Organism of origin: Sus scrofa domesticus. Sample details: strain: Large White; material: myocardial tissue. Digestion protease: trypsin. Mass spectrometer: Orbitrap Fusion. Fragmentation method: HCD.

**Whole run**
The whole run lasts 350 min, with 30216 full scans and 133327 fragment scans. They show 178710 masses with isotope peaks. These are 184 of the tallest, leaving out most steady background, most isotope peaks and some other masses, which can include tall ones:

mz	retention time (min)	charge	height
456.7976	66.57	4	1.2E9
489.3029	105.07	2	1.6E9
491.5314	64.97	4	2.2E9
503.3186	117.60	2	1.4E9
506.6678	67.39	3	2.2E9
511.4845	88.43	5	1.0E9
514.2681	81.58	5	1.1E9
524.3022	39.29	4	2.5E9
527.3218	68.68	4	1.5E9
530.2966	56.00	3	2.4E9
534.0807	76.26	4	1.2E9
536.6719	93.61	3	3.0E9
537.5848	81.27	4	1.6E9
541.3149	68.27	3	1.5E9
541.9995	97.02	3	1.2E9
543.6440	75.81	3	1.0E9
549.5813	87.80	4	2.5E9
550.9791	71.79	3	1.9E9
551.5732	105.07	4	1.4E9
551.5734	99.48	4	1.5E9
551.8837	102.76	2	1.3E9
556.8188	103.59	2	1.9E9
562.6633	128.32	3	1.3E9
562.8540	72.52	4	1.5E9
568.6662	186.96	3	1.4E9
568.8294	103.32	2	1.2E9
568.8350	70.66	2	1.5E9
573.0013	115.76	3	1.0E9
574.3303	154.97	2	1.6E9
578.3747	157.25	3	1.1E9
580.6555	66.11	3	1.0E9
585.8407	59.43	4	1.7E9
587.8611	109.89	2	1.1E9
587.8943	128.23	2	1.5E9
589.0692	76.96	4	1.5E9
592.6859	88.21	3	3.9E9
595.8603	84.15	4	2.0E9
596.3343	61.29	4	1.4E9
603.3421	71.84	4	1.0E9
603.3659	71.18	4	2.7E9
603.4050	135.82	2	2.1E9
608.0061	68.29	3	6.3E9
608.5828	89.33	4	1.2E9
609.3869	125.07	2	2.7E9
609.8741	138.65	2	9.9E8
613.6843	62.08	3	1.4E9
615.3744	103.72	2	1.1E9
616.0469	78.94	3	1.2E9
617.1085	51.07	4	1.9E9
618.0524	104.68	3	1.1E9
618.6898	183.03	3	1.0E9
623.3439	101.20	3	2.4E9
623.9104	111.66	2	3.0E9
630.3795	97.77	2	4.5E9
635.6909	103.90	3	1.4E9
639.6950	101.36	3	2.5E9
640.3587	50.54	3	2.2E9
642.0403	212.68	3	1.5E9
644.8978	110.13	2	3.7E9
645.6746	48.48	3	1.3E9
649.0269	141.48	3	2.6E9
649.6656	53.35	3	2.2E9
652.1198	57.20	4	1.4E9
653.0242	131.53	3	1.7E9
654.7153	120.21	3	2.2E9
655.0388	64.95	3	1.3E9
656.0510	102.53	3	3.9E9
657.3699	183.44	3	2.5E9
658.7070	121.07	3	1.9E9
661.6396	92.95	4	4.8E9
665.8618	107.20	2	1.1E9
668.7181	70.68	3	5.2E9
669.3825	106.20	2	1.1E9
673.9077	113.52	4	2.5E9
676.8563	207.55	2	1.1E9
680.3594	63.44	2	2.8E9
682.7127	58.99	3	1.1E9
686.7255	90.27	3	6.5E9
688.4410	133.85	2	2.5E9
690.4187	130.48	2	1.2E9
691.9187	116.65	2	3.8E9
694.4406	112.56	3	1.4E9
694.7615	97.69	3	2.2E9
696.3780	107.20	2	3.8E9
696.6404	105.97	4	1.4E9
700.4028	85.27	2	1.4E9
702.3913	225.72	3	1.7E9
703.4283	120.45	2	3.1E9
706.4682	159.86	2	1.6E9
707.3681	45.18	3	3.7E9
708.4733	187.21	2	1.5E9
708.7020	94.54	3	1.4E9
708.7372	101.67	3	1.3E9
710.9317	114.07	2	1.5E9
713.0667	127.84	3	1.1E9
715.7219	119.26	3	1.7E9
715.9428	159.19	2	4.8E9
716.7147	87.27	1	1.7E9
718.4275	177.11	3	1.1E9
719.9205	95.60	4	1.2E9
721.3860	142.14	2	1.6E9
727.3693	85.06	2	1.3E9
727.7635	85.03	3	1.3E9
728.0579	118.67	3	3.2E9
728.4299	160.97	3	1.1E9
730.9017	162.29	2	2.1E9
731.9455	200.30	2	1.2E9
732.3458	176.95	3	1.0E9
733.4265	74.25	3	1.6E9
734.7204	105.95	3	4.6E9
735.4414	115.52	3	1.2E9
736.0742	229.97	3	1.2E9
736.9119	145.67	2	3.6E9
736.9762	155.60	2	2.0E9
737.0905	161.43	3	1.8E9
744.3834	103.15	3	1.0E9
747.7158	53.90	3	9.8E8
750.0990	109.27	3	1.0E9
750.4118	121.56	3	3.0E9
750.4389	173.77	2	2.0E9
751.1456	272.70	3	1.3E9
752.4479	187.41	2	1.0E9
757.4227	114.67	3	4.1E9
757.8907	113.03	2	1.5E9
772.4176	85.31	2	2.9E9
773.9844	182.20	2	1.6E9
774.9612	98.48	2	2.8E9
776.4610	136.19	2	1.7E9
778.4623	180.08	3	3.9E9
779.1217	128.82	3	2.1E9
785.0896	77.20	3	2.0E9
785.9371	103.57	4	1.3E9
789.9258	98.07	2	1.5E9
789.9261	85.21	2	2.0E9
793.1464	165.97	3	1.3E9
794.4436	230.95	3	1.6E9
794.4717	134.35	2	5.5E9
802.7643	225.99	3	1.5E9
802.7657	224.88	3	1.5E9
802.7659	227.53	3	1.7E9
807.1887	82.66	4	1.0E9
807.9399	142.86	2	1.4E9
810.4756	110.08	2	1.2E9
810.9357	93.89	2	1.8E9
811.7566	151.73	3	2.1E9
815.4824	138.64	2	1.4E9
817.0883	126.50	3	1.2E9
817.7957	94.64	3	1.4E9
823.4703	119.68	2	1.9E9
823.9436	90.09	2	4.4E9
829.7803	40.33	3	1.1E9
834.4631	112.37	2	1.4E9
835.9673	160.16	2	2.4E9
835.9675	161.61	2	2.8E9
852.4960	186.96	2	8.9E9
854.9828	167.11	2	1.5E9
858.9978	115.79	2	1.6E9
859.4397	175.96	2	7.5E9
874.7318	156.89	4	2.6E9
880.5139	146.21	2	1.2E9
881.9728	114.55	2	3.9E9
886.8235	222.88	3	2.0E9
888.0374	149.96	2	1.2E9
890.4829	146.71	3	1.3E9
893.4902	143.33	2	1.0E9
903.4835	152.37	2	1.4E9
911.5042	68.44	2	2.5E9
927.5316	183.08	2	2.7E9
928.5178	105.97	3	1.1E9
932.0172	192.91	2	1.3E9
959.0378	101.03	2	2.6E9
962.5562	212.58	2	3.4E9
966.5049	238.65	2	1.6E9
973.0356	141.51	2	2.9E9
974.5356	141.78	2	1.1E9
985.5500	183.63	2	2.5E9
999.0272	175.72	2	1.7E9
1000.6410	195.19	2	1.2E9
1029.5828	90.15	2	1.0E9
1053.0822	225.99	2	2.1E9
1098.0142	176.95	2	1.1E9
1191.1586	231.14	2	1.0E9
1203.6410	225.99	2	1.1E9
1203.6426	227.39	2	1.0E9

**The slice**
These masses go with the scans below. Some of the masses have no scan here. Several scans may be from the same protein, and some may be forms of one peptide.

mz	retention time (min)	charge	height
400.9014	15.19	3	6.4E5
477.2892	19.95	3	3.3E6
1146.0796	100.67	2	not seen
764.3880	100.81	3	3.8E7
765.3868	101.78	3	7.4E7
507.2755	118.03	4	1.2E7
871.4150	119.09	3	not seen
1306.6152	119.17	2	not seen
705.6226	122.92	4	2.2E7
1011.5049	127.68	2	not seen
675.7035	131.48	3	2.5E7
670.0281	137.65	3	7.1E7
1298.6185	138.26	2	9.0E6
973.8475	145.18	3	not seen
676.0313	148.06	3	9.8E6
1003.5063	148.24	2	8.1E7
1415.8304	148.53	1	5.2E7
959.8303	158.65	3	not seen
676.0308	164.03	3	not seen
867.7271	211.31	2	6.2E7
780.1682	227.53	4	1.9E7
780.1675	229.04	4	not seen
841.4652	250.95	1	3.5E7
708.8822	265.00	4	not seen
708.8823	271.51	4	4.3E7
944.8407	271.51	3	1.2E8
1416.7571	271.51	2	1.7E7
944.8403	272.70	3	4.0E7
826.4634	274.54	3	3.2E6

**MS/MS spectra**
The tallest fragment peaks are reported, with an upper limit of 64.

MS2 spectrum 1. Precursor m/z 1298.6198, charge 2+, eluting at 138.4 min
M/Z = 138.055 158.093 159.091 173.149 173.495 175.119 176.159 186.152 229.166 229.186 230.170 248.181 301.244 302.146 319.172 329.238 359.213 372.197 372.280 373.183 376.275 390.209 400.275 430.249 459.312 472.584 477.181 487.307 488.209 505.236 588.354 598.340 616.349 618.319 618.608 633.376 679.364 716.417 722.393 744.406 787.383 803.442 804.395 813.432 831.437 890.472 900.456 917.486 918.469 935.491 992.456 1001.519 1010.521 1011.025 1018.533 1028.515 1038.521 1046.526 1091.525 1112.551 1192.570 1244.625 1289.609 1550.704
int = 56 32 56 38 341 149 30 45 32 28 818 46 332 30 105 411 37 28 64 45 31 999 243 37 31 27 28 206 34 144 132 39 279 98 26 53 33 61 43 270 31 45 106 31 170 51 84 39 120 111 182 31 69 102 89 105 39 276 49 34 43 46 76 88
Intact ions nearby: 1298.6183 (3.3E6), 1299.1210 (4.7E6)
Peaks accounted for: y1 (175.119), y3 (319.172), y4 (390.209), y5 (505.236), y6 (618.319), y7 (804.395), y9 (992.456), y10 (1091.525), y11 (1192.570), y14 (1550.704), b1 (329.238), b2 (400.275), b3 (487.307), b4 (616.349), b5 (744.406), b6 (831.437), b7 (918.469), b8 (1046.526), b10 (1244.625), y1-NH3 (158.093), y3-NH3 (302.146), y4-H2O (372.197), y4-NH3 (373.183), y5-NH3 (488.209), b4-H2O (598.340), b6-H2O (813.432), b7-H2O (900.456), b8-H2O (1028.515), a1 (301.244), a2 (372.280), a3 (459.312), a4 (588.354), a5 (716.417), a6 (803.442), a7 (890.472), a8 (1018.533), prec-H2O^2+ (1289.609), imm(W) (159.091), tag ion (230.170)
Call: (+229.16)-VASEQSSQPTC(+57.02)TVGMWIDAGSR
Confidence: 99%
From: Cytochrome b-c1 complex subunit 1, mitochondrial (UQCRC1, A0A8D1YHY6)

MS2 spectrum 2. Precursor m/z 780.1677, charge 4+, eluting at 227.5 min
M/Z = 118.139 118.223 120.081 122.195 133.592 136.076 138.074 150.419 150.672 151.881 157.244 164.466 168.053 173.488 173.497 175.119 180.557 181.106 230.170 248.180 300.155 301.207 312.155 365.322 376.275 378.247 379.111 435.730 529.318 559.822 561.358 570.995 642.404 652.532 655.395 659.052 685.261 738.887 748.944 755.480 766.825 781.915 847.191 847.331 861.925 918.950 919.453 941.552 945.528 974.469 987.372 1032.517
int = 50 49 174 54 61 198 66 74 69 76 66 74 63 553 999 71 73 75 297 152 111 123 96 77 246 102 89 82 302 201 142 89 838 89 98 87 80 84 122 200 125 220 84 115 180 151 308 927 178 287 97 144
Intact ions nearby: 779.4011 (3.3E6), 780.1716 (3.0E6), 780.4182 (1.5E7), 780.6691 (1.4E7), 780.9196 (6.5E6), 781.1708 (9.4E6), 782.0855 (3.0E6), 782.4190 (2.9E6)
Peaks accounted for: y1 (175.119), y7^2+ (559.822), y11^2+ (781.915), y12^2+ (861.925), y13^2+ (918.950), y15^2+ (1032.517), b1 (301.207), b3 (529.318), b4 (642.404), b5 (755.480), b7 (941.552), y14-NH3^2+ (974.469), LAD internal (300.155), tag ion (230.170), y13^2+ 13C (919.453)
Call: (+229.16)-AVELLADIVQNC(+57.02)SLEDSQIEK(+229.16)ER
Confidence: 99%
From: Cytochrome b-c1 complex subunit 1, mitochondrial (UQCRC1, A0A8D1YHY6)

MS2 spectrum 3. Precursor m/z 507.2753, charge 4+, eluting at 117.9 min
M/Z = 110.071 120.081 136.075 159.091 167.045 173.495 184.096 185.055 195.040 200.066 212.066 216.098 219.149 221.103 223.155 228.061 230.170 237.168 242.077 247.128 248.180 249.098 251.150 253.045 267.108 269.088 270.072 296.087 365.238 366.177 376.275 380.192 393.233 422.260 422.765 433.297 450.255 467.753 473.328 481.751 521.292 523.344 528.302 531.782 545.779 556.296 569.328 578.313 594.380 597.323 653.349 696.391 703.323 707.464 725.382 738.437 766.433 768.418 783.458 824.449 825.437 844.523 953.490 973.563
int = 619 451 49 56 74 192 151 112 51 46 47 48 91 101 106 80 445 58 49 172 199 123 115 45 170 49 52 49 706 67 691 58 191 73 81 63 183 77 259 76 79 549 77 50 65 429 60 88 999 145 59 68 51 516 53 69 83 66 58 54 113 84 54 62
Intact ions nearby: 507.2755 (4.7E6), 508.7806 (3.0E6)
Peaks accounted for: y1 (376.275), y2 (523.344), y3 (594.380), y4 (707.464), y5 (844.523), y5^2+ (422.765), y6 (973.563), y7-NH3^2+ (528.302), HL-CO internal (223.155), EH-H2O internal (249.098), HL internal (251.150), EH internal (267.108), VEH internal (366.177), EHL internal (380.192), imm(H) (110.071), imm(F) (120.081), imm(Y) (136.075), tag ion (230.170)
Call: (+229.16)-NN(+0.98)GAGYFVEHLAFK(+229.16)
Confidence: 55%
Competing matches: (+229.16)-N(+0.98)NGAGYFVEHLAFK(+229.16) 5%; something else 40%
From: Cytochrome b-c1 complex subunit 1, mitochondrial (UQCRC1, A0A8D1YHY6), if the peptide is right

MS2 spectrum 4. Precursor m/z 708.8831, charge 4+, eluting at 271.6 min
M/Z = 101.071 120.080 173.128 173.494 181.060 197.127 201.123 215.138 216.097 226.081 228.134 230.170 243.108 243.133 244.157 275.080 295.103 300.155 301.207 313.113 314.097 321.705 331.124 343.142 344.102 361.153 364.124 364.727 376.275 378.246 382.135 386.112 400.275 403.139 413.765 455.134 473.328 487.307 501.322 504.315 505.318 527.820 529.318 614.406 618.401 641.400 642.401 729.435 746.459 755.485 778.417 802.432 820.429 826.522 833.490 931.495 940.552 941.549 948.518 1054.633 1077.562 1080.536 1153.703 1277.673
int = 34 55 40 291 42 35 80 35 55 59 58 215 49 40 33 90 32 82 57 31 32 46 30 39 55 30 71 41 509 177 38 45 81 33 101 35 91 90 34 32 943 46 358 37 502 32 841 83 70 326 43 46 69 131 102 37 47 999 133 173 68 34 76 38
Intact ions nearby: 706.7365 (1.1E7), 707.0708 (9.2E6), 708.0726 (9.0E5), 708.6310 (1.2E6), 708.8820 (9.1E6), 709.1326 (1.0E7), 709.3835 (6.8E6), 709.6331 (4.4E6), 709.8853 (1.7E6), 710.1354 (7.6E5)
Compared with scan 2, this peptide measures about 285.14 Da lighter. Recurring here: that scan's b1, b3, b4, b5 and b7.
Peaks accounted for: y1 (376.275), y2 (505.318), y3 (618.401), y4 (746.459), y5 (833.490), y6 (948.518), y7 (1077.562), y9 (1277.673), b1 (301.207), b2 (400.275), b3 (529.318), b4 (642.401), b5 (755.485), b6 (826.522), b7 (941.549), b8 (1054.633), b9 (1153.703), y2-H2O (487.307), y2-H2O^2+ (244.157), y4-NH3 (729.435), y4-H2O^2+ (364.727), y6-NH3 (931.495), a3 (501.322), a4 (614.406), SL-CO internal (173.128), SL internal (201.123), EL-CO internal (215.138), SQ internal (216.097), VQ internal (228.134), QN internal (243.108), EL internal (243.133), NC(+57.02) internal (275.080), LAD internal (300.155), DSQ-H2O internal (313.113), DSQ internal (331.124), C(+57.02)SL-H2O internal (343.142), C(+57.02)SL internal (361.153), QNC(+57.02) internal (403.139), imm(Q) (101.071), tag ion (230.170)
Call: (+229.16)-AVELLADIVQNC(+57.02)SLEDSQIEK(+229.16)
Confidence: 99%
From: Cytochrome b-c1 complex subunit 1, mitochondrial (UQCRC1, A0A8D1YHY6)

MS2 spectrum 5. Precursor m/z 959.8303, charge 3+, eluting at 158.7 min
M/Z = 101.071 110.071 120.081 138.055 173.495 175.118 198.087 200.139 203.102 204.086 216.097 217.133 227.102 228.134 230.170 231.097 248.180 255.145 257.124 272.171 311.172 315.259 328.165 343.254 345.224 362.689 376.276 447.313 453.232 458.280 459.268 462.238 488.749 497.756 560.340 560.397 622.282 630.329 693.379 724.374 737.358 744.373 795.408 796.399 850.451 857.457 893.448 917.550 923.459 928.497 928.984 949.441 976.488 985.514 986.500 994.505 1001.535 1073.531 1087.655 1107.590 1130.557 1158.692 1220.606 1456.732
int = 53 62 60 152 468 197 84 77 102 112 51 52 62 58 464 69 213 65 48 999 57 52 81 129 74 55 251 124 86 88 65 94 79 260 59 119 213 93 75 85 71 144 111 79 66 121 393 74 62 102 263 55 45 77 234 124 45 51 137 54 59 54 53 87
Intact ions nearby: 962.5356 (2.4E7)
Peaks accounted for: none
Call: unassigned

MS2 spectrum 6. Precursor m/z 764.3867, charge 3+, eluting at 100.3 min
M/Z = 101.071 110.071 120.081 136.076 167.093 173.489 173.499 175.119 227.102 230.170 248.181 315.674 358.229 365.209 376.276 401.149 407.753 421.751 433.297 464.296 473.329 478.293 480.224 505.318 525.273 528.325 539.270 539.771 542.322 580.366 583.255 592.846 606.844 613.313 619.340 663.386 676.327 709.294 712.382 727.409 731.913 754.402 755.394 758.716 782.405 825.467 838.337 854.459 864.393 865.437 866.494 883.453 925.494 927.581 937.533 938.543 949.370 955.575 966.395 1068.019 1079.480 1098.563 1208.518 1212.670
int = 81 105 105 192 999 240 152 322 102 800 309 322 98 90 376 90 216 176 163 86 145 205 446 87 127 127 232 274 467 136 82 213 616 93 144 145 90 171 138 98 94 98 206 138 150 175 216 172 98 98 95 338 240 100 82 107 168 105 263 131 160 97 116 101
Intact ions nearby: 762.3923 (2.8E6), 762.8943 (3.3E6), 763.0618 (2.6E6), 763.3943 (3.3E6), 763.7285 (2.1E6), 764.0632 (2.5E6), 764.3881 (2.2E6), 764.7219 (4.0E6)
Peaks accounted for: y1 (175.119), y4 (480.224), y6 (709.294), y7 (838.337), y8 (966.395), y9 (1079.480), y10 (1208.518), b3^2+ (315.674), b4^2+ (365.209), b5^2+ (421.751), b6 (955.575), b6^2+ (478.293), b7^2+ (542.322), b8 (1212.670), b8^2+ (606.844), b9^2+ (663.386), b10^2+ (727.409), y8-NH3 (949.370), b3-NH3 (613.313), b4-NH3 (712.382), b5-NH3 (825.467), b6-NH3 (938.543), a6 (927.581), prec-NH3^3+ (758.716), imm(Q) (101.071), tag ion (230.170)
Call: (+229.16)-ERDVILQELQENDSSMR
Confidence: 98%
From: Cytochrome b-c1 complex subunit 1, mitochondrial (UQCRC1, A0A8D1YHY6)

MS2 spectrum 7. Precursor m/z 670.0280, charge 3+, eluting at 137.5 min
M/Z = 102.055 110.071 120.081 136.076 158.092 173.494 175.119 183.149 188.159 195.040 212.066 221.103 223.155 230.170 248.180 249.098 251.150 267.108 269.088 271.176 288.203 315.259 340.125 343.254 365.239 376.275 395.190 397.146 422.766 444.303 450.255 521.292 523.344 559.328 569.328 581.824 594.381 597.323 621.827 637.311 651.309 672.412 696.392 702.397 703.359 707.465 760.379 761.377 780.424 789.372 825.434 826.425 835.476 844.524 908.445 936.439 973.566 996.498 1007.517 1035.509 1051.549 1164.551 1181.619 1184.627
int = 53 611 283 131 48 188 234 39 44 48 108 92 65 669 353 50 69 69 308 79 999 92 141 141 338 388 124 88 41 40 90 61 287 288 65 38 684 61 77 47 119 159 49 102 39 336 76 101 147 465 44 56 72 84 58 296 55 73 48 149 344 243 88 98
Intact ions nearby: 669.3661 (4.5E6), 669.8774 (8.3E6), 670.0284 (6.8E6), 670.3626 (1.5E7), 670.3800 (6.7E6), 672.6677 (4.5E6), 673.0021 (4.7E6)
Peaks accounted for: y1 (376.275), y2 (523.344), y3 (594.381), y4 (707.465), y5 (844.524), y5^2+ (422.766), y6 (973.566), b6 (789.372), b7 (936.439), b8 (1035.509), b9 (1164.551), b10^2+ (651.309), a6 (761.377), a7 (908.445), a8 (1007.517), imm(E) (102.055), imm(H) (110.071), imm(F) (120.081), imm(Y) (136.076), tag ion (230.170)
Call: (+229.16)-N(-17.03)NGAGYFVEHLAFK(+229.16)
Confidence: 35%
Competing matches: (+229.16)-NN(-17.03)GAGYFVEHLAFK(+229.16) 35%; something else 30%
The doubt is over which residue is modified.
From: Cytochrome b-c1 complex subunit 1, mitochondrial (UQCRC1, A0A8D1YHY6), if the peptide is right

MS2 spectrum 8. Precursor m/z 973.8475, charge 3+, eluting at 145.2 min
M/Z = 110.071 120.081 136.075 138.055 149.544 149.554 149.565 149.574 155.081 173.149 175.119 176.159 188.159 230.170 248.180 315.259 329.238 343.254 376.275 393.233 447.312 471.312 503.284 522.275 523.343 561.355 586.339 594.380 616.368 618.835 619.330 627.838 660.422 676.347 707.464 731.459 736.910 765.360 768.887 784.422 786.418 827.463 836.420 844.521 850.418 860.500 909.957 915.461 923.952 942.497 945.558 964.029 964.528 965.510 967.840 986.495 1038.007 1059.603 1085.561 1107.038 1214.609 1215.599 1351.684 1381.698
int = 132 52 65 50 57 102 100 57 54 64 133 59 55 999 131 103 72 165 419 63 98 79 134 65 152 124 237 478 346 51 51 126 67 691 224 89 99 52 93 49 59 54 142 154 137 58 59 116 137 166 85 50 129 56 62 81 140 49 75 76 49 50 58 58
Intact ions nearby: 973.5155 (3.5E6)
Peaks accounted for: y1 (376.275), y2 (523.343), y3 (594.380), y4 (707.464), y5 (844.521), y12^2+ (784.422), b1 (393.233), b2 (522.275), b4 (765.360), b6^2+ (618.835), b7 (1351.684), b7^2+ (676.347), b10^2+ (768.887), b11^2+ (850.418), b12^2+ (923.952), b14^2+ (1038.007), prec-NH3^3+ (967.840), imm(H) (110.071), imm(F) (120.081), imm(Y) (136.075), tag ion (230.170)
Call: (+229.16)-YENEK(+229.16)NN(+0.98)GAGYFVEHLAFK(+229.16) isolated at M+1
Confidence: 90%
From: Cytochrome b-c1 complex subunit 1, mitochondrial (UQCRC1, A0A8D1YHY6)

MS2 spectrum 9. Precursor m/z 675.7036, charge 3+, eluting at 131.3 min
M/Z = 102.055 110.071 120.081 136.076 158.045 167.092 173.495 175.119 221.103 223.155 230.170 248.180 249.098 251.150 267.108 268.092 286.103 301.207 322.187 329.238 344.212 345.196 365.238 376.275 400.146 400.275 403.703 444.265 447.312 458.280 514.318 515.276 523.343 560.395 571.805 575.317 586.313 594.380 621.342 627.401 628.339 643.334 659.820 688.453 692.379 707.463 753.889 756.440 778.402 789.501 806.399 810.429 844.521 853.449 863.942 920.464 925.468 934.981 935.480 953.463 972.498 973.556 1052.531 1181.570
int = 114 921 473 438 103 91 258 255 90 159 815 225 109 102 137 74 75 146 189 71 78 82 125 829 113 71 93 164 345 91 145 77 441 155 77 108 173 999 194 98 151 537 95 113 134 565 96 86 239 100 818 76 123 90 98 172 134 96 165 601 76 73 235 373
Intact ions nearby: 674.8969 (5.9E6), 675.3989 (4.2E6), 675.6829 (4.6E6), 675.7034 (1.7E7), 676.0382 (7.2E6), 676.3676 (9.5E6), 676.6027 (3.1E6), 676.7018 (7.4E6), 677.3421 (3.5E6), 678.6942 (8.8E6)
Peaks accounted for: y1 (376.275), y2 (523.343), y3 (594.380), y4 (707.463), y5 (844.521), y6 (973.556), b1 (344.212), b3 (515.276), b4 (586.313), b5 (643.334), b6 (806.399), b7 (953.463), b8 (1052.531), b9 (1181.570), b10^2+ (659.820), a6 (778.402), a7 (925.468), HL-CO internal (223.155), EH-H2O internal (249.098), HL internal (251.150), EH internal (267.108), HLA internal (322.187), imm(E) (102.055), imm(H) (110.071), imm(F) (120.081), imm(Y) (136.076), tag ion (230.170)
Call: (+229.16)-NNGAGYFVEHLAFK(+229.16)
Confidence: 99%
From: Cytochrome b-c1 complex subunit 1, mitochondrial (UQCRC1, A0A8D1YHY6)

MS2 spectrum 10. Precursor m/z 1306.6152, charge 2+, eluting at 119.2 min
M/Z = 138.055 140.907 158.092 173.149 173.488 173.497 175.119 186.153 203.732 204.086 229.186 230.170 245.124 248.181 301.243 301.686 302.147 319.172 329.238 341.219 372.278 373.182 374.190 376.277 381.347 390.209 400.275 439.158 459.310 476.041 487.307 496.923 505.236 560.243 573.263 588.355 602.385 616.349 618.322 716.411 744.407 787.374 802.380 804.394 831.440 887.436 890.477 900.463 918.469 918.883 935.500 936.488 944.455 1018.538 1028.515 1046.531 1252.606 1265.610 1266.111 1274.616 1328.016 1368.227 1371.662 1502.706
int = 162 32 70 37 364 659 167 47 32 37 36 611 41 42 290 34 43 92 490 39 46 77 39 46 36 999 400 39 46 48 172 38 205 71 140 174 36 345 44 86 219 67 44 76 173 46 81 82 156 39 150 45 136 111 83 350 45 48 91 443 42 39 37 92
Compared with scan 1, this peptide measures about 15.99 Da heavier. Recurring here: scan 1's b7, b8, y1, y3, y4, y5, y6 and y7.
Peaks accounted for: y1 (175.119), y3 (319.172), y4 (390.209), y5 (505.236), y6 (618.322), y7 (804.394), b1 (329.238), b2 (400.275), b3 (487.307), b4 (616.349), b5 (744.407), b6 (831.440), b7 (918.469), b8 (1046.531), y1-NH3 (158.092), y2-NH3 (245.124), y3-NH3 (302.147), y4-NH3 (373.182), y7-NH3 (787.374), y8-CH4SO (887.436), y9-CH4SO (944.455), y14-CH4SO (1502.706), b7-H2O (900.463), b8-H2O (1028.515), a1 (301.243), a2 (372.278), a3 (459.310), a4 (588.355), a5 (716.411), a7 (890.477), a8 (1018.538), prec-CH4SO^2+ (1274.616), tag ion (230.170)
Call: (+229.16)-VASEQSSQPTC(+57.02)TVGM(+15.99)WIDAGSR
Confidence: 99%
From: Cytochrome b-c1 complex subunit 1, mitochondrial (UQCRC1, A0A8D1YHY6)

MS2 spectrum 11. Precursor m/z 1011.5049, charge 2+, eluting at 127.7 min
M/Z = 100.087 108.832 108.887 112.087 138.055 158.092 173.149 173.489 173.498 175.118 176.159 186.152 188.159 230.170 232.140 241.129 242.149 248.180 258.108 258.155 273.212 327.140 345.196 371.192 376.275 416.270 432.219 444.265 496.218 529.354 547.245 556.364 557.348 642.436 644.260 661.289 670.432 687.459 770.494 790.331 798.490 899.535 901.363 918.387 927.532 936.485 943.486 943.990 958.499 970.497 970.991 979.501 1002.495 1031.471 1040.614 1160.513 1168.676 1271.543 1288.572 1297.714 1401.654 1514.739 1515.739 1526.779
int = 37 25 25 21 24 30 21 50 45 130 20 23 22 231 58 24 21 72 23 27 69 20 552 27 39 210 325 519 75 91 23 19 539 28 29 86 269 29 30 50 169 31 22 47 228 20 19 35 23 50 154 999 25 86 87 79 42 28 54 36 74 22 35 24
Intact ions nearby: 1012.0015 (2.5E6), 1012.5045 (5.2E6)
Peaks accounted for: y1 (175.118), y4 (496.218), b1 (345.196), b2 (444.265), b3 (557.348), b4 (670.432), b5 (798.490), b6 (927.532), b7 (1040.614), b8 (1168.676), b9 (1297.714), b11 (1526.779), y1-NH3 (158.092), y2-CH4SO (258.155), y4-CH4SO (432.219), y5-CH4SO (547.245), y6-CH4SO (661.289), y7-CH4SO (790.331), y8-CH4SO (918.387), y9-CH4SO (1031.471), y10-CH4SO (1160.513), y11-CH4SO (1288.572), y12-CH4SO (1401.654), y13-CH4SO (1514.739), a2 (416.270), a3 (529.354), a4 (642.436), a5 (770.494), a6 (899.535), prec-CH4SO^2+ (979.501), prec-H2O^2+ (1002.495), LQ internal (242.149), QE internal (258.108), LQE internal (371.192), imm(R-NH3) (112.087), tag ion (230.170), y13-CH4SO 13C (1515.739)
Call: (+229.16)-DVILQELQENDSSM(+15.99)R
Confidence: 99%
From: Cytochrome b-c1 complex subunit 1, mitochondrial (UQCRC1, A0A8D1YHY6)

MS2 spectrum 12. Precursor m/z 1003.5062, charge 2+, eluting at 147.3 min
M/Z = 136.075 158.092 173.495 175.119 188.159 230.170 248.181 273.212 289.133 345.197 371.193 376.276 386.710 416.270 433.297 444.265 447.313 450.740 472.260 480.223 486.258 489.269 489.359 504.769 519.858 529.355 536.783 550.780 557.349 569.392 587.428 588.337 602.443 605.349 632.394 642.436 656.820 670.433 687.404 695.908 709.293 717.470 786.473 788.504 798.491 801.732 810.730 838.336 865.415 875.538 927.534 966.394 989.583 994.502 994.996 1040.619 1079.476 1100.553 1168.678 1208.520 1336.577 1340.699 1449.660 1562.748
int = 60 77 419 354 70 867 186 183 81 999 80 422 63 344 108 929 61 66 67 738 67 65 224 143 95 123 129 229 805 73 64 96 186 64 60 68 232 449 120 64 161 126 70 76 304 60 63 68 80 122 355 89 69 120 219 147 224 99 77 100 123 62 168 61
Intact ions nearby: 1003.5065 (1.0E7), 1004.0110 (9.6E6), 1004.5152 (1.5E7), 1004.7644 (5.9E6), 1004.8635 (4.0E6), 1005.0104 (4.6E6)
Against scan 11, the neutral mass is about 16.00 Da lighter. Recurring here: scan 11's b2, b3, b4, b5, b6, b7, b8 and y1. Shifted by that mass: that scan's y4 to 480.223.
Peaks accounted for: y1 (175.119), y4 (480.223), y6 (709.293), y7 (838.336), y8 (966.394), y9 (1079.476), y10 (1208.520), y11 (1336.577), y12 (1449.660), y13 (1562.748), b1 (345.197), b2 (444.265), b3 (557.349), b4 (670.433), b5 (798.491), b6 (927.534), b7 (1040.619), b8 (1168.678), y1-NH3 (158.092), y2-NH3 (289.133), a2 (416.270), a3 (529.355), a4 (642.436), prec-H2O^2+ (994.502), prec-NH3^2+ (994.996), LQE internal (371.193), tag ion (230.170)
Call: (+229.16)-DVILQELQENDSSMR
Confidence: 99%
From: Cytochrome b-c1 complex subunit 1, mitochondrial (UQCRC1, A0A8D1YHY6)

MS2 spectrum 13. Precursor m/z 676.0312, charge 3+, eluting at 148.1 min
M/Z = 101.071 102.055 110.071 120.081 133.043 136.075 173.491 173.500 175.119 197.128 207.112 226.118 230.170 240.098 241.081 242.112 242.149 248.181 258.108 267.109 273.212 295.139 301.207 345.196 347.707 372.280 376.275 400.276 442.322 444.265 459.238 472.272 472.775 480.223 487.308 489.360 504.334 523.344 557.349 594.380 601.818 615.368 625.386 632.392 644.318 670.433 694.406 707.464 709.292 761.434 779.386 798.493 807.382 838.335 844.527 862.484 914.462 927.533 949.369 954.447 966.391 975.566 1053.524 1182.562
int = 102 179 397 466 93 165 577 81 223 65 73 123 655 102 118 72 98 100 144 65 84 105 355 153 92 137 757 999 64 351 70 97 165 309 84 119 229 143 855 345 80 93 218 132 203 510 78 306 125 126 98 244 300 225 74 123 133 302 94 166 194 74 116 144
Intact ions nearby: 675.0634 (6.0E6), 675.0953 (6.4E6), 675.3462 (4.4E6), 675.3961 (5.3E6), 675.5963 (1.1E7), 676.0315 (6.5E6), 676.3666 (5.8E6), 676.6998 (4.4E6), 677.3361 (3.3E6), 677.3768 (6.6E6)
Against scan 9, the neutral mass is about 0.98 Da heavier. The peaks in common include scan 9's y1, y2, y3, y4 and y5. Moved by the same mass: that scan's b1 to 345.196, b5 to 644.318, b6 to 807.382, b7 to 954.447, b8 to 1053.524.
Peaks accounted for: y1 (376.275), y2 (523.344), y3 (594.380), y4 (707.464), y5 (844.527), b1 (345.196), b2 (459.238), b5 (644.318), b6 (807.382), b7 (954.447), b8 (1053.524), b9 (1182.562), a6 (779.386), imm(E) (102.055), imm(H) (110.071), imm(F) (120.081), imm(Y) (136.075), tag ion (230.170)
Call: (+229.16)-N(+0.98)NGAGYFVEHLAFK(+229.16)
Confidence: 90%
Competing matches: (+229.16)-NN(+0.98)GAGYFVEHLAFK(+229.16) 10%
The doubt is over which residue is modified.
From: Cytochrome b-c1 complex subunit 1, mitochondrial (UQCRC1, A0A8D1YHY6)

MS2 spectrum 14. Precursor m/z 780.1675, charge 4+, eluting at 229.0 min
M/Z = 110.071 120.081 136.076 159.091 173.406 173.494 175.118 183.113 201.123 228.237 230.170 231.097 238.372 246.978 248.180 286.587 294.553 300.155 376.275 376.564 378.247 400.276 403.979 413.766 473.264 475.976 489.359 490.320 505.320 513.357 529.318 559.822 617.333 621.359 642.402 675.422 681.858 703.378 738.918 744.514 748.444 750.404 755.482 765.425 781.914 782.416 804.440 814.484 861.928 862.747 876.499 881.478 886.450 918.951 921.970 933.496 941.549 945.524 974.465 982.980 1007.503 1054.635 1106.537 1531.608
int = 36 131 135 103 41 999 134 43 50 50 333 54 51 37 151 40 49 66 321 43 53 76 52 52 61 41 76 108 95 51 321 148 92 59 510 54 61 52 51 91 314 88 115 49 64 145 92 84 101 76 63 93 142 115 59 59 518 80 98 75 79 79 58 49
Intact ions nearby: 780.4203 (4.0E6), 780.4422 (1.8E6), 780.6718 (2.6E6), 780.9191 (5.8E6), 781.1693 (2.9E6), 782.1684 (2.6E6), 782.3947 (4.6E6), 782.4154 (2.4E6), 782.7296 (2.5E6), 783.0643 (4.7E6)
Same precursor as scan 2, but 2 min later. Recurring here: that scan's b4, b5, b7, y1, y7^2+, y11^2+, y12^2+ and y13^2+.
Peaks accounted for: y1 (175.118), y7^2+ (559.822), y8^2+ (617.333), y9^2+ (681.858), y11^2+ (781.914), y12^2+ (861.928), y13^2+ (918.951), y14^2+ (982.980), b2 (400.276), b3 (529.318), b4 (642.402), b5 (755.482), b7 (941.549), b8 (1054.635), y14-NH3^2+ (974.465), LAD internal (300.155), tag ion (230.170)
Call: (+229.16)-AVELLADIVQNC(+57.02)SLEDSQIEK(+229.16)ER
Confidence: 99%
From: Cytochrome b-c1 complex subunit 1, mitochondrial (UQCRC1, A0A8D1YHY6)

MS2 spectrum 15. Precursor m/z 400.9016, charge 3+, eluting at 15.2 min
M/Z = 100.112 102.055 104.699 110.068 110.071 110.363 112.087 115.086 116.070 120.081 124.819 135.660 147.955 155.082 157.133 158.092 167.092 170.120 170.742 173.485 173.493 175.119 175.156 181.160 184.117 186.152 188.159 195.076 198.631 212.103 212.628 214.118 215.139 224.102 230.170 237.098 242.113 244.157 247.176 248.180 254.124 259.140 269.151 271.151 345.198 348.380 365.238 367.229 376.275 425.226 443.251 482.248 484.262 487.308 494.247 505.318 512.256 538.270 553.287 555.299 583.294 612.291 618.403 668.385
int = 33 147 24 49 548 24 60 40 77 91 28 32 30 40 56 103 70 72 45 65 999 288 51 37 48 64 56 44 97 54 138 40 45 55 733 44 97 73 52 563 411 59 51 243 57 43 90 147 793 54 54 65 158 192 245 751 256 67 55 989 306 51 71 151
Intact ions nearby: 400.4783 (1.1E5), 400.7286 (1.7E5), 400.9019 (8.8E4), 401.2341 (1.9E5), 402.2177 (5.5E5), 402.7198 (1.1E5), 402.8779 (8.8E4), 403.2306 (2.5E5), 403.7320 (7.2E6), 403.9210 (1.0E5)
Peaks accounted for: y1 (376.275), y2 (505.318), y3 (618.403), b2 (271.151), b4 (425.226), b5 (512.256), b6 (583.294), y2-H2O (487.308), y2-H2O^2+ (244.157), b2-NH3 (254.124), b5-H2O (494.247), a5 (484.262), a6 (555.299), PGS-H2O internal (224.102), PGS internal (242.113), imm(E) (102.055), imm(R-NH3) (112.087), tag ion (230.170)
Call: NRPGSALEK(+229.16)
Confidence: 99%
From: Cytochrome b-c1 complex subunit 1, mitochondrial (UQCRC1, A0A8D1YHY6)

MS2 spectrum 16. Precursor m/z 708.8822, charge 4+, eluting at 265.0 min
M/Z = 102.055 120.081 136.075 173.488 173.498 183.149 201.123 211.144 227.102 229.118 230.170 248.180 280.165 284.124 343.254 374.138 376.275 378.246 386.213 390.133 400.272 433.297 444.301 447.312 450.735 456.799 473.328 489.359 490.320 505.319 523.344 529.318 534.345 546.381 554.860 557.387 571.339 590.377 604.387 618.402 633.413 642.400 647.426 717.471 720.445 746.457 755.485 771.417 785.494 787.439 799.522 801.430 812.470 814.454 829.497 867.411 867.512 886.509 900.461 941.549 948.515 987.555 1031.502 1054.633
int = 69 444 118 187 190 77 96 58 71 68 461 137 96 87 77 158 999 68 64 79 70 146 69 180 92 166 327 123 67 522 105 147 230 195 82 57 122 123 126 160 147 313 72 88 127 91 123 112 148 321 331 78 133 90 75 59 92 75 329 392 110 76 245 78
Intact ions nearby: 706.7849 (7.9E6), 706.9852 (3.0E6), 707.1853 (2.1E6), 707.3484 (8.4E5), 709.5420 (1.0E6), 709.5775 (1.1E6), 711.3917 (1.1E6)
Same precursor as scan 4, but 7 min earlier. Shared peaks include that scan's b5, b7, b8, y1, y2, y3, y4 and y6.
Peaks accounted for: y1 (376.275), y2 (505.319), y3 (618.402), y4 (746.457), y6 (948.515), b2 (400.272), b3 (529.318), b4 (642.400), b5 (755.485), b7 (941.549), b8 (1054.633), imm(E) (102.055), tag ion (230.170)
Call: (+229.16)-AVELLADIVQNC(+57.02)SLEDSQIEK(+229.16)
Confidence: 99%
From: Cytochrome b-c1 complex subunit 1, mitochondrial (UQCRC1, A0A8D1YHY6)
Looks chimeric with: (+229.16)-NVQAEEMVEFSSGLK(+229.16) (3+), giving y2 (489.359), y3 (546.381), b3 (571.339), y4 (633.413), y5 (720.445), b5 (771.417), y6 (867.512), b6 (900.461), b7 (1031.502)

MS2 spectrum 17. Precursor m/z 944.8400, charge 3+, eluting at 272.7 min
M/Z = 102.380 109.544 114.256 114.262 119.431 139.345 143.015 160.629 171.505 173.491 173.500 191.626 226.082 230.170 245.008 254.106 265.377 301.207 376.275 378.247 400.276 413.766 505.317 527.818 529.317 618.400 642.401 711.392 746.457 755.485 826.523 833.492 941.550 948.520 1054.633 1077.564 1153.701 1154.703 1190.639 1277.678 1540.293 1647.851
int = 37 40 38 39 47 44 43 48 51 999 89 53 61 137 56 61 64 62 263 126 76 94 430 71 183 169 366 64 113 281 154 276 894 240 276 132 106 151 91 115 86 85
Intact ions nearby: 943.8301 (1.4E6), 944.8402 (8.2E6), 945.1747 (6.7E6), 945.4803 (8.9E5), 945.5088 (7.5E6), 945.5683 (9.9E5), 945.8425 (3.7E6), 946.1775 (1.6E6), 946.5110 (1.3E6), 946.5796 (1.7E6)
The same neutral mass as scan 16, in a different charge state, but 8 min later. The peaks in common include scan 16's b5, b7, b8, y1, y2, y3, y4 and y6.
Peaks accounted for: y1 (376.275), y2 (505.317), y3 (618.400), y4 (746.457), y5 (833.492), y6 (948.520), y7 (1077.564), y8 (1190.639), y9 (1277.678), b1 (301.207), b2 (400.276), b3 (529.317), b4 (642.401), b5 (755.485), b6 (826.523), b7 (941.550), b8 (1054.633), b9 (1153.701), tag ion (230.170), b9 13C (1154.703)
Call: (+229.16)-AVELLADIVQNC(+57.02)SLEDSQIEK(+229.16)
Confidence: 99%
From: Cytochrome b-c1 complex subunit 1, mitochondrial (UQCRC1, A0A8D1YHY6)

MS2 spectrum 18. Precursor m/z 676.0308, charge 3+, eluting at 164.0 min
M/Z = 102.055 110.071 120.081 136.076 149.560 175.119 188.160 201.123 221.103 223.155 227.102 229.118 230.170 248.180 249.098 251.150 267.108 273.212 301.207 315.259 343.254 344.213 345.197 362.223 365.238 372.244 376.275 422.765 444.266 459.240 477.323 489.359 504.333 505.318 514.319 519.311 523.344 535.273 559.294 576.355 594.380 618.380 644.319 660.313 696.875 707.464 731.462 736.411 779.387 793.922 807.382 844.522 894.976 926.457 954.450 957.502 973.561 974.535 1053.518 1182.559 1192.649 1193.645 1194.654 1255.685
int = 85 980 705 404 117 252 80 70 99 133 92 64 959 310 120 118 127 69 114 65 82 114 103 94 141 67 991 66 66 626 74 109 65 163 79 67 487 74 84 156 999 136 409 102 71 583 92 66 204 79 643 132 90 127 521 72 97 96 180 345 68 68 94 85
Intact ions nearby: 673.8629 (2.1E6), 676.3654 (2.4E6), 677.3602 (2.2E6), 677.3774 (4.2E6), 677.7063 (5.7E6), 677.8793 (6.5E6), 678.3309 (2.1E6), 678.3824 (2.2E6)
Same precursor as scan 13, but 16 min later. A modification may sit on another residue here, which would move the fragments between the two sites. The peaks in common include scan 13's b7, b8, b9, y1, y2, y3, y4 and y5.
Peaks accounted for: y1 (376.275), y2 (523.344), y3 (594.380), y4 (707.464), y5 (844.522), y5^2+ (422.765), y6 (973.561), b1 (344.213), b2 (459.240), b5 (644.319), b6 (807.382), b7 (954.450), b8 (1053.518), b9 (1182.559), b10^2+ (660.313), a6 (779.387), a7 (926.457), VE-CO internal (201.123), HL-CO internal (223.155), VE internal (229.118), EH-H2O internal (249.098), HL internal (251.150), EH internal (267.108), imm(E) (102.055), imm(H) (110.071), imm(F) (120.081), imm(Y) (136.076), tag ion (230.170)
Call: (+229.16)-NN(+0.98)GAGYFVEHLAFK(+229.16)
Confidence: 85%
Competing matches: (+229.16)-N(+0.98)NGAGYFVEHLAFK(+229.16) 15%
The doubt is over which residue is modified.
From: Cytochrome b-c1 complex subunit 1, mitochondrial (UQCRC1, A0A8D1YHY6)

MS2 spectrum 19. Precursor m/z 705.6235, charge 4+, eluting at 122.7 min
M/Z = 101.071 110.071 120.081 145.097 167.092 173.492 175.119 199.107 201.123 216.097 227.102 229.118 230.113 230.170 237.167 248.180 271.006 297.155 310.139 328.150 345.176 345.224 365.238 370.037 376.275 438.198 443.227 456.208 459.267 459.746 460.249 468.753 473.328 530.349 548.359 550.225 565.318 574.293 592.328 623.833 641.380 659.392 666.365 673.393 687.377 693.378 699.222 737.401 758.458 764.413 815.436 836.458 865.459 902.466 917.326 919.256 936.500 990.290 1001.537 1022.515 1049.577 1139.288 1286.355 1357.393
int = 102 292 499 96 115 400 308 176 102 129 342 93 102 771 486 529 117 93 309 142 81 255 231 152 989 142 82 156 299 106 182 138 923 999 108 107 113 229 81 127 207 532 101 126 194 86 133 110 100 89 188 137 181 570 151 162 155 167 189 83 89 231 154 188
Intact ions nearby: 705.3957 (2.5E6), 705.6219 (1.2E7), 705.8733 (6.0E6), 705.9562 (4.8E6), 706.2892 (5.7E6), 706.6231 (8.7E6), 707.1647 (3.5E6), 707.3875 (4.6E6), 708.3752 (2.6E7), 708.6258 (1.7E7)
Peaks accounted for: y1 (175.119), y3 (345.224), y4 (459.267), y5 (574.293), y6 (687.377), y7 (815.436), y8 (902.466), y9 (1001.537), b4 (666.365), b5 (737.401), b6 (865.459), b7 (936.500), b8 (1049.577), y8-NH3^2+ (443.227), imm(Q) (101.071), tag ion (230.170)
Call: (+229.16)-TATYAQALQSVPETQVSQLDNGLR
Confidence: 99%
From: Cytochrome b-c1 complex subunit 1, mitochondrial (UQCRC1, A0A8D1YHY6)

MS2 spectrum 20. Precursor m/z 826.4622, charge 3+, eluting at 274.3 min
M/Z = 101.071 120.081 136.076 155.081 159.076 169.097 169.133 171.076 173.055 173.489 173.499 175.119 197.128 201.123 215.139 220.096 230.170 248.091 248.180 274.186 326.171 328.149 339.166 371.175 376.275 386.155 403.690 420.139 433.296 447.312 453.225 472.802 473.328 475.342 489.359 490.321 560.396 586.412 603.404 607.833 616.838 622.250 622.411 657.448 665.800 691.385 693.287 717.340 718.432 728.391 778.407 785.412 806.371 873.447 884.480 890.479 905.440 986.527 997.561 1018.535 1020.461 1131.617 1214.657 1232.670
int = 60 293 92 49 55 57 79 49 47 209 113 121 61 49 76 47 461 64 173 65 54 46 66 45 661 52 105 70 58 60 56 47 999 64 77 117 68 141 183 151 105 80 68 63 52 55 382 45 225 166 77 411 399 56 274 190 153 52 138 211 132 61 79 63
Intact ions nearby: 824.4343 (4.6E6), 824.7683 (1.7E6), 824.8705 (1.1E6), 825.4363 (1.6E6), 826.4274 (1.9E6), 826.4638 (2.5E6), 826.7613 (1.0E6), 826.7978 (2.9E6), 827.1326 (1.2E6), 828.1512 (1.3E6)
Peaks accounted for: y1 (376.275), y2 (473.328), y3 (586.412), b2 (490.321), b3 (603.404), b4 (718.432), b6 (890.479), b7 (1018.535), b8 (1131.617), b9 (1232.670), b9-H2O (1214.657), imm(Q) (101.071), imm(F) (120.081), tag ion (230.170)
Call: (+229.16)-LFLDGDQLTLADC(+57.02)SLLPK(+229.16)
Confidence: 99%
From: Chloride intracellular channel protein (CLIC2, A0A8W4FPB8)

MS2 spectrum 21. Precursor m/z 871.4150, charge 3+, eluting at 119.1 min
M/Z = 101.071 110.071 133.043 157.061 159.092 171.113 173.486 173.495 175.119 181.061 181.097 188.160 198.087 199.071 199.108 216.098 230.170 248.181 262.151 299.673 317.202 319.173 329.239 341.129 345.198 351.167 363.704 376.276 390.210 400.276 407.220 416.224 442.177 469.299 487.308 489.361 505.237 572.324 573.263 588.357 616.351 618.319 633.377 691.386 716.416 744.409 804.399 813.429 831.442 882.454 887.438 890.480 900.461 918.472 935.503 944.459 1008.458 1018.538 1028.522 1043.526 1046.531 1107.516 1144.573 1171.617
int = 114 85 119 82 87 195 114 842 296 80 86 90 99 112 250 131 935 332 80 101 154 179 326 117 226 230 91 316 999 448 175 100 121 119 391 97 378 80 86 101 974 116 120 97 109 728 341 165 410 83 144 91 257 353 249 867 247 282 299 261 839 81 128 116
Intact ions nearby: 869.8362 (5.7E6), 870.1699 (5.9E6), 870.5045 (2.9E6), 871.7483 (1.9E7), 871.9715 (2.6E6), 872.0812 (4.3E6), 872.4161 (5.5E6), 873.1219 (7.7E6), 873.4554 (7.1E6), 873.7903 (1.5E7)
The same neutral mass as scan 10, at another charge and at about the same time. Shared peaks include scan 10's b7, b8, y1, y3, y4, y5, y6 and y7.
Peaks accounted for: y1 (175.119), y2 (262.151), y3 (319.173), y4 (390.210), y5 (505.237), y6 (618.319), y7 (804.399), y9 (1008.458), y10 (1107.516), b1 (329.239), b2 (400.276), b3 (487.308), b4 (616.351), b5 (744.409), b6 (831.442), b7 (918.472), b8 (1046.531), y8-CH4SO (887.438), y9-CH4SO (944.459), y10-CH4SO (1043.526), y11-CH4SO (1144.573), b3-H2O (469.299), b6-H2O (813.429), b7-H2O (900.461), b8-H2O (1028.522), a4 (588.357), a5 (716.416), a7 (890.480), a8 (1018.538), PT-CO internal (171.113), PT-H2O internal (181.097), QS-H2O internal (198.087), PT internal (199.108), QS internal (216.098), imm(Q) (101.071), imm(C(cam)) (133.043), imm(W) (159.092), tag ion (230.170)
Call: (+229.16)-VASEQSSQPTC(+57.02)TVGM(+15.99)WIDAGSR
Confidence: 99%
From: Cytochrome b-c1 complex subunit 1, mitochondrial (UQCRC1, A0A8D1YHY6)

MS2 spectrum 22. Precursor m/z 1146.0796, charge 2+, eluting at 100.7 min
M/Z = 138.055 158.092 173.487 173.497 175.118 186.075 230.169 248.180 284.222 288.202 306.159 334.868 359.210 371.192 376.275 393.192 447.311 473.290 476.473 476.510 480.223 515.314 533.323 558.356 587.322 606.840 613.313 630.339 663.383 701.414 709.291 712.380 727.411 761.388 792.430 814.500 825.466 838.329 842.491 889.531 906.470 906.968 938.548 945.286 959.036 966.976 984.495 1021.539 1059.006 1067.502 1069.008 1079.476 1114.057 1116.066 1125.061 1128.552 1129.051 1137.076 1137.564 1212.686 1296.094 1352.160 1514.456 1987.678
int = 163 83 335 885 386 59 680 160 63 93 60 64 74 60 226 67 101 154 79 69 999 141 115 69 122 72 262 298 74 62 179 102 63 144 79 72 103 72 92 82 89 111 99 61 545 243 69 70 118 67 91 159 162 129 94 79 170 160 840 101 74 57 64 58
The same neutral mass as scan 6, at another charge and at about the same time. Shared peaks include that scan's b8^2+, b9^2+, b10^2+, y1, y4, y6, y7 and y9.
Peaks accounted for: y1 (175.118), y2 (306.159), y3 (393.192), y4 (480.223), y6 (709.291), y7 (838.329), y9 (1079.476), y16^2+ (966.976), b1 (359.210), b2 (515.314), b3 (630.339), b5 (842.491), b8 (1212.686), b8^2+ (606.840), b9^2+ (663.383), b10^2+ (727.411), b13^2+ (906.470), y1-NH3 (158.092), b3-NH3 (613.313), b4-NH3 (712.380), b5-NH3 (825.466), b6-NH3 (938.548), b15-H2O^2+ (984.495), a5 (814.500), prec-H2O^2+ (1137.076), prec-NH3^2+ (1137.564), LQE internal (371.192), tag ion (230.169), b13^2+ 13C (906.968)
Call: (+229.16)-ERDVILQELQENDSSMR
Confidence: 99%
From: Cytochrome b-c1 complex subunit 1, mitochondrial (UQCRC1, A0A8D1YHY6)

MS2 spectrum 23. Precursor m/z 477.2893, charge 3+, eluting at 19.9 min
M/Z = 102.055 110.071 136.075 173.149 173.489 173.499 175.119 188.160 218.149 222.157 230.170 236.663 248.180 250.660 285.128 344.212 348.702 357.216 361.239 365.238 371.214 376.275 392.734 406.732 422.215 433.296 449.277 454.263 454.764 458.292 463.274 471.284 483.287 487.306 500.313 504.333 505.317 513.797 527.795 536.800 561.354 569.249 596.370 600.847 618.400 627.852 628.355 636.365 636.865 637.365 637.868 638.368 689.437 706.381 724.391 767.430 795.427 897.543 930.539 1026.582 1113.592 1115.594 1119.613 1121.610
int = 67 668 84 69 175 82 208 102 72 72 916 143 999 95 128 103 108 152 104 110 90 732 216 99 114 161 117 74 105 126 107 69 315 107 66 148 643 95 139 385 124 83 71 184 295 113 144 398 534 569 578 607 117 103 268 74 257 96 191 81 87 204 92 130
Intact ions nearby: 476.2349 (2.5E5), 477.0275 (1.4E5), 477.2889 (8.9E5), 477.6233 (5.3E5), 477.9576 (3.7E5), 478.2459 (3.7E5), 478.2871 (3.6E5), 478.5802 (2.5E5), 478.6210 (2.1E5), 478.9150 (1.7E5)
Relative to scan 15, the neutral mass is about 229.16 Da heavier. Shared peaks include that scan's y1, y2 and y3. Moved by the same mass: scan 15's b2 to 500.313.
Peaks accounted for: y1 (376.275), y2 (505.317), y3 (618.400), y4 (689.437), y7 (930.539), b1 (344.212), b2 (500.313), b2^2+ (250.660), b5^2+ (371.214), b6^2+ (406.732), b7^2+ (463.274), b8^2+ (527.795), y2-H2O (487.306), b2-NH3 (483.287), b4-NH3 (637.365), b5-NH3 (724.391), b6-NH3 (795.427), b7-H2O^2+ (454.263), b7-NH3^2+ (454.764), prec-H2O^3+ (471.284), imm(E) (102.055), tag ion (230.170)
Call: (+229.16)-NRPGSALEK(+229.16)
Confidence: 99%
From: Cytochrome b-c1 complex subunit 1, mitochondrial (UQCRC1, A0A8D1YHY6)

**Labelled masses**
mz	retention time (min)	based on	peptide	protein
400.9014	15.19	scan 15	NRPGSALEK(+229.16)	UQCRC1
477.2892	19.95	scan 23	(+229.16)-NRPGSALEK(+229.16)	UQCRC1
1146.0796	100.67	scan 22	(+229.16)-ERDVILQELQENDSSMR	UQCRC1
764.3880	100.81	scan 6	(+229.16)-ERDVILQELQENDSSMR	UQCRC1
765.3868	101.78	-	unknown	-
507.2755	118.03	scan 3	(+229.16)-NN(+0.98)GAGYFVEHLAFK(+229.16) (uncertain)	UQCRC1, if the peptide is right
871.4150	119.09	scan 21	(+229.16)-VASEQSSQPTC(+57.02)TVGM(+15.99)WIDAGSR	UQCRC1
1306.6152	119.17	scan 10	(+229.16)-VASEQSSQPTC(+57.02)TVGM(+15.99)WIDAGSR	UQCRC1
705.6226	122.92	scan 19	(+229.16)-TATYAQALQSVPETQVSQLDNGLR	UQCRC1
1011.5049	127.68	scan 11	(+229.16)-DVILQELQENDSSM(+15.99)R	UQCRC1
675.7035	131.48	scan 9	(+229.16)-NNGAGYFVEHLAFK(+229.16)	UQCRC1
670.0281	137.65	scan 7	(+229.16)-N(-17.03)NGAGYFVEHLAFK(+229.16) (only a guess)	UQCRC1, if the peptide is right
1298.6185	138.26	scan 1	(+229.16)-VASEQSSQPTC(+57.02)TVGMWIDAGSR	UQCRC1
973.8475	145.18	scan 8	(+229.16)-YENEK(+229.16)NN(+0.98)GAGYFVEHLAFK(+229.16) isolated at M+1	UQCRC1
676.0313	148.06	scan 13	(+229.16)-N(+0.98)NGAGYFVEHLAFK(+229.16) (site uncertain)	UQCRC1
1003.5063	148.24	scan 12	(+229.16)-DVILQELQENDSSMR	UQCRC1
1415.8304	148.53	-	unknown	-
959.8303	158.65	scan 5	unknown	-
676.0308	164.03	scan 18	(+229.16)-NN(+0.98)GAGYFVEHLAFK(+229.16) (site uncertain)	UQCRC1
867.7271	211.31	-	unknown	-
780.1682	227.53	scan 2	(+229.16)-AVELLADIVQNC(+57.02)SLEDSQIEK(+229.16)ER	UQCRC1
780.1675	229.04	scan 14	(+229.16)-AVELLADIVQNC(+57.02)SLEDSQIEK(+229.16)ER	UQCRC1
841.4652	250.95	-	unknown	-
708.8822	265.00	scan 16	(+229.16)-AVELLADIVQNC(+57.02)SLEDSQIEK(+229.16)	UQCRC1
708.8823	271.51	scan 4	(+229.16)-AVELLADIVQNC(+57.02)SLEDSQIEK(+229.16)	UQCRC1
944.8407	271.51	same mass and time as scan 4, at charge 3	(+229.16)-AVELLADIVQNC(+57.02)SLEDSQIEK(+229.16)	UQCRC1
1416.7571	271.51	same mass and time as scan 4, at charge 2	(+229.16)-AVELLADIVQNC(+57.02)SLEDSQIEK(+229.16)	UQCRC1
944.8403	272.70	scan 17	(+229.16)-AVELLADIVQNC(+57.02)SLEDSQIEK(+229.16)	UQCRC1
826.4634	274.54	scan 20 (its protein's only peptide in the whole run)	(+229.16)-LFLDGDQLTLADC(+57.02)SLLPK(+229.16)	CLIC2 (rests on one peptide)

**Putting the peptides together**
- Scans 1, 2, 4, 6, 8, 9, 10, 11, 12, 13, 14, 15, 16, 17, 18, 19, 21, 22 and 23: 9 peptides of Cytochrome b-c1 complex subunit 1, mitochondrial (UQCRC1, A0A8D1YHY6). These scans cover residues 36-100, 104-112 and 144-181 of its 527 residues. Scans 3 and 7 may belong here too.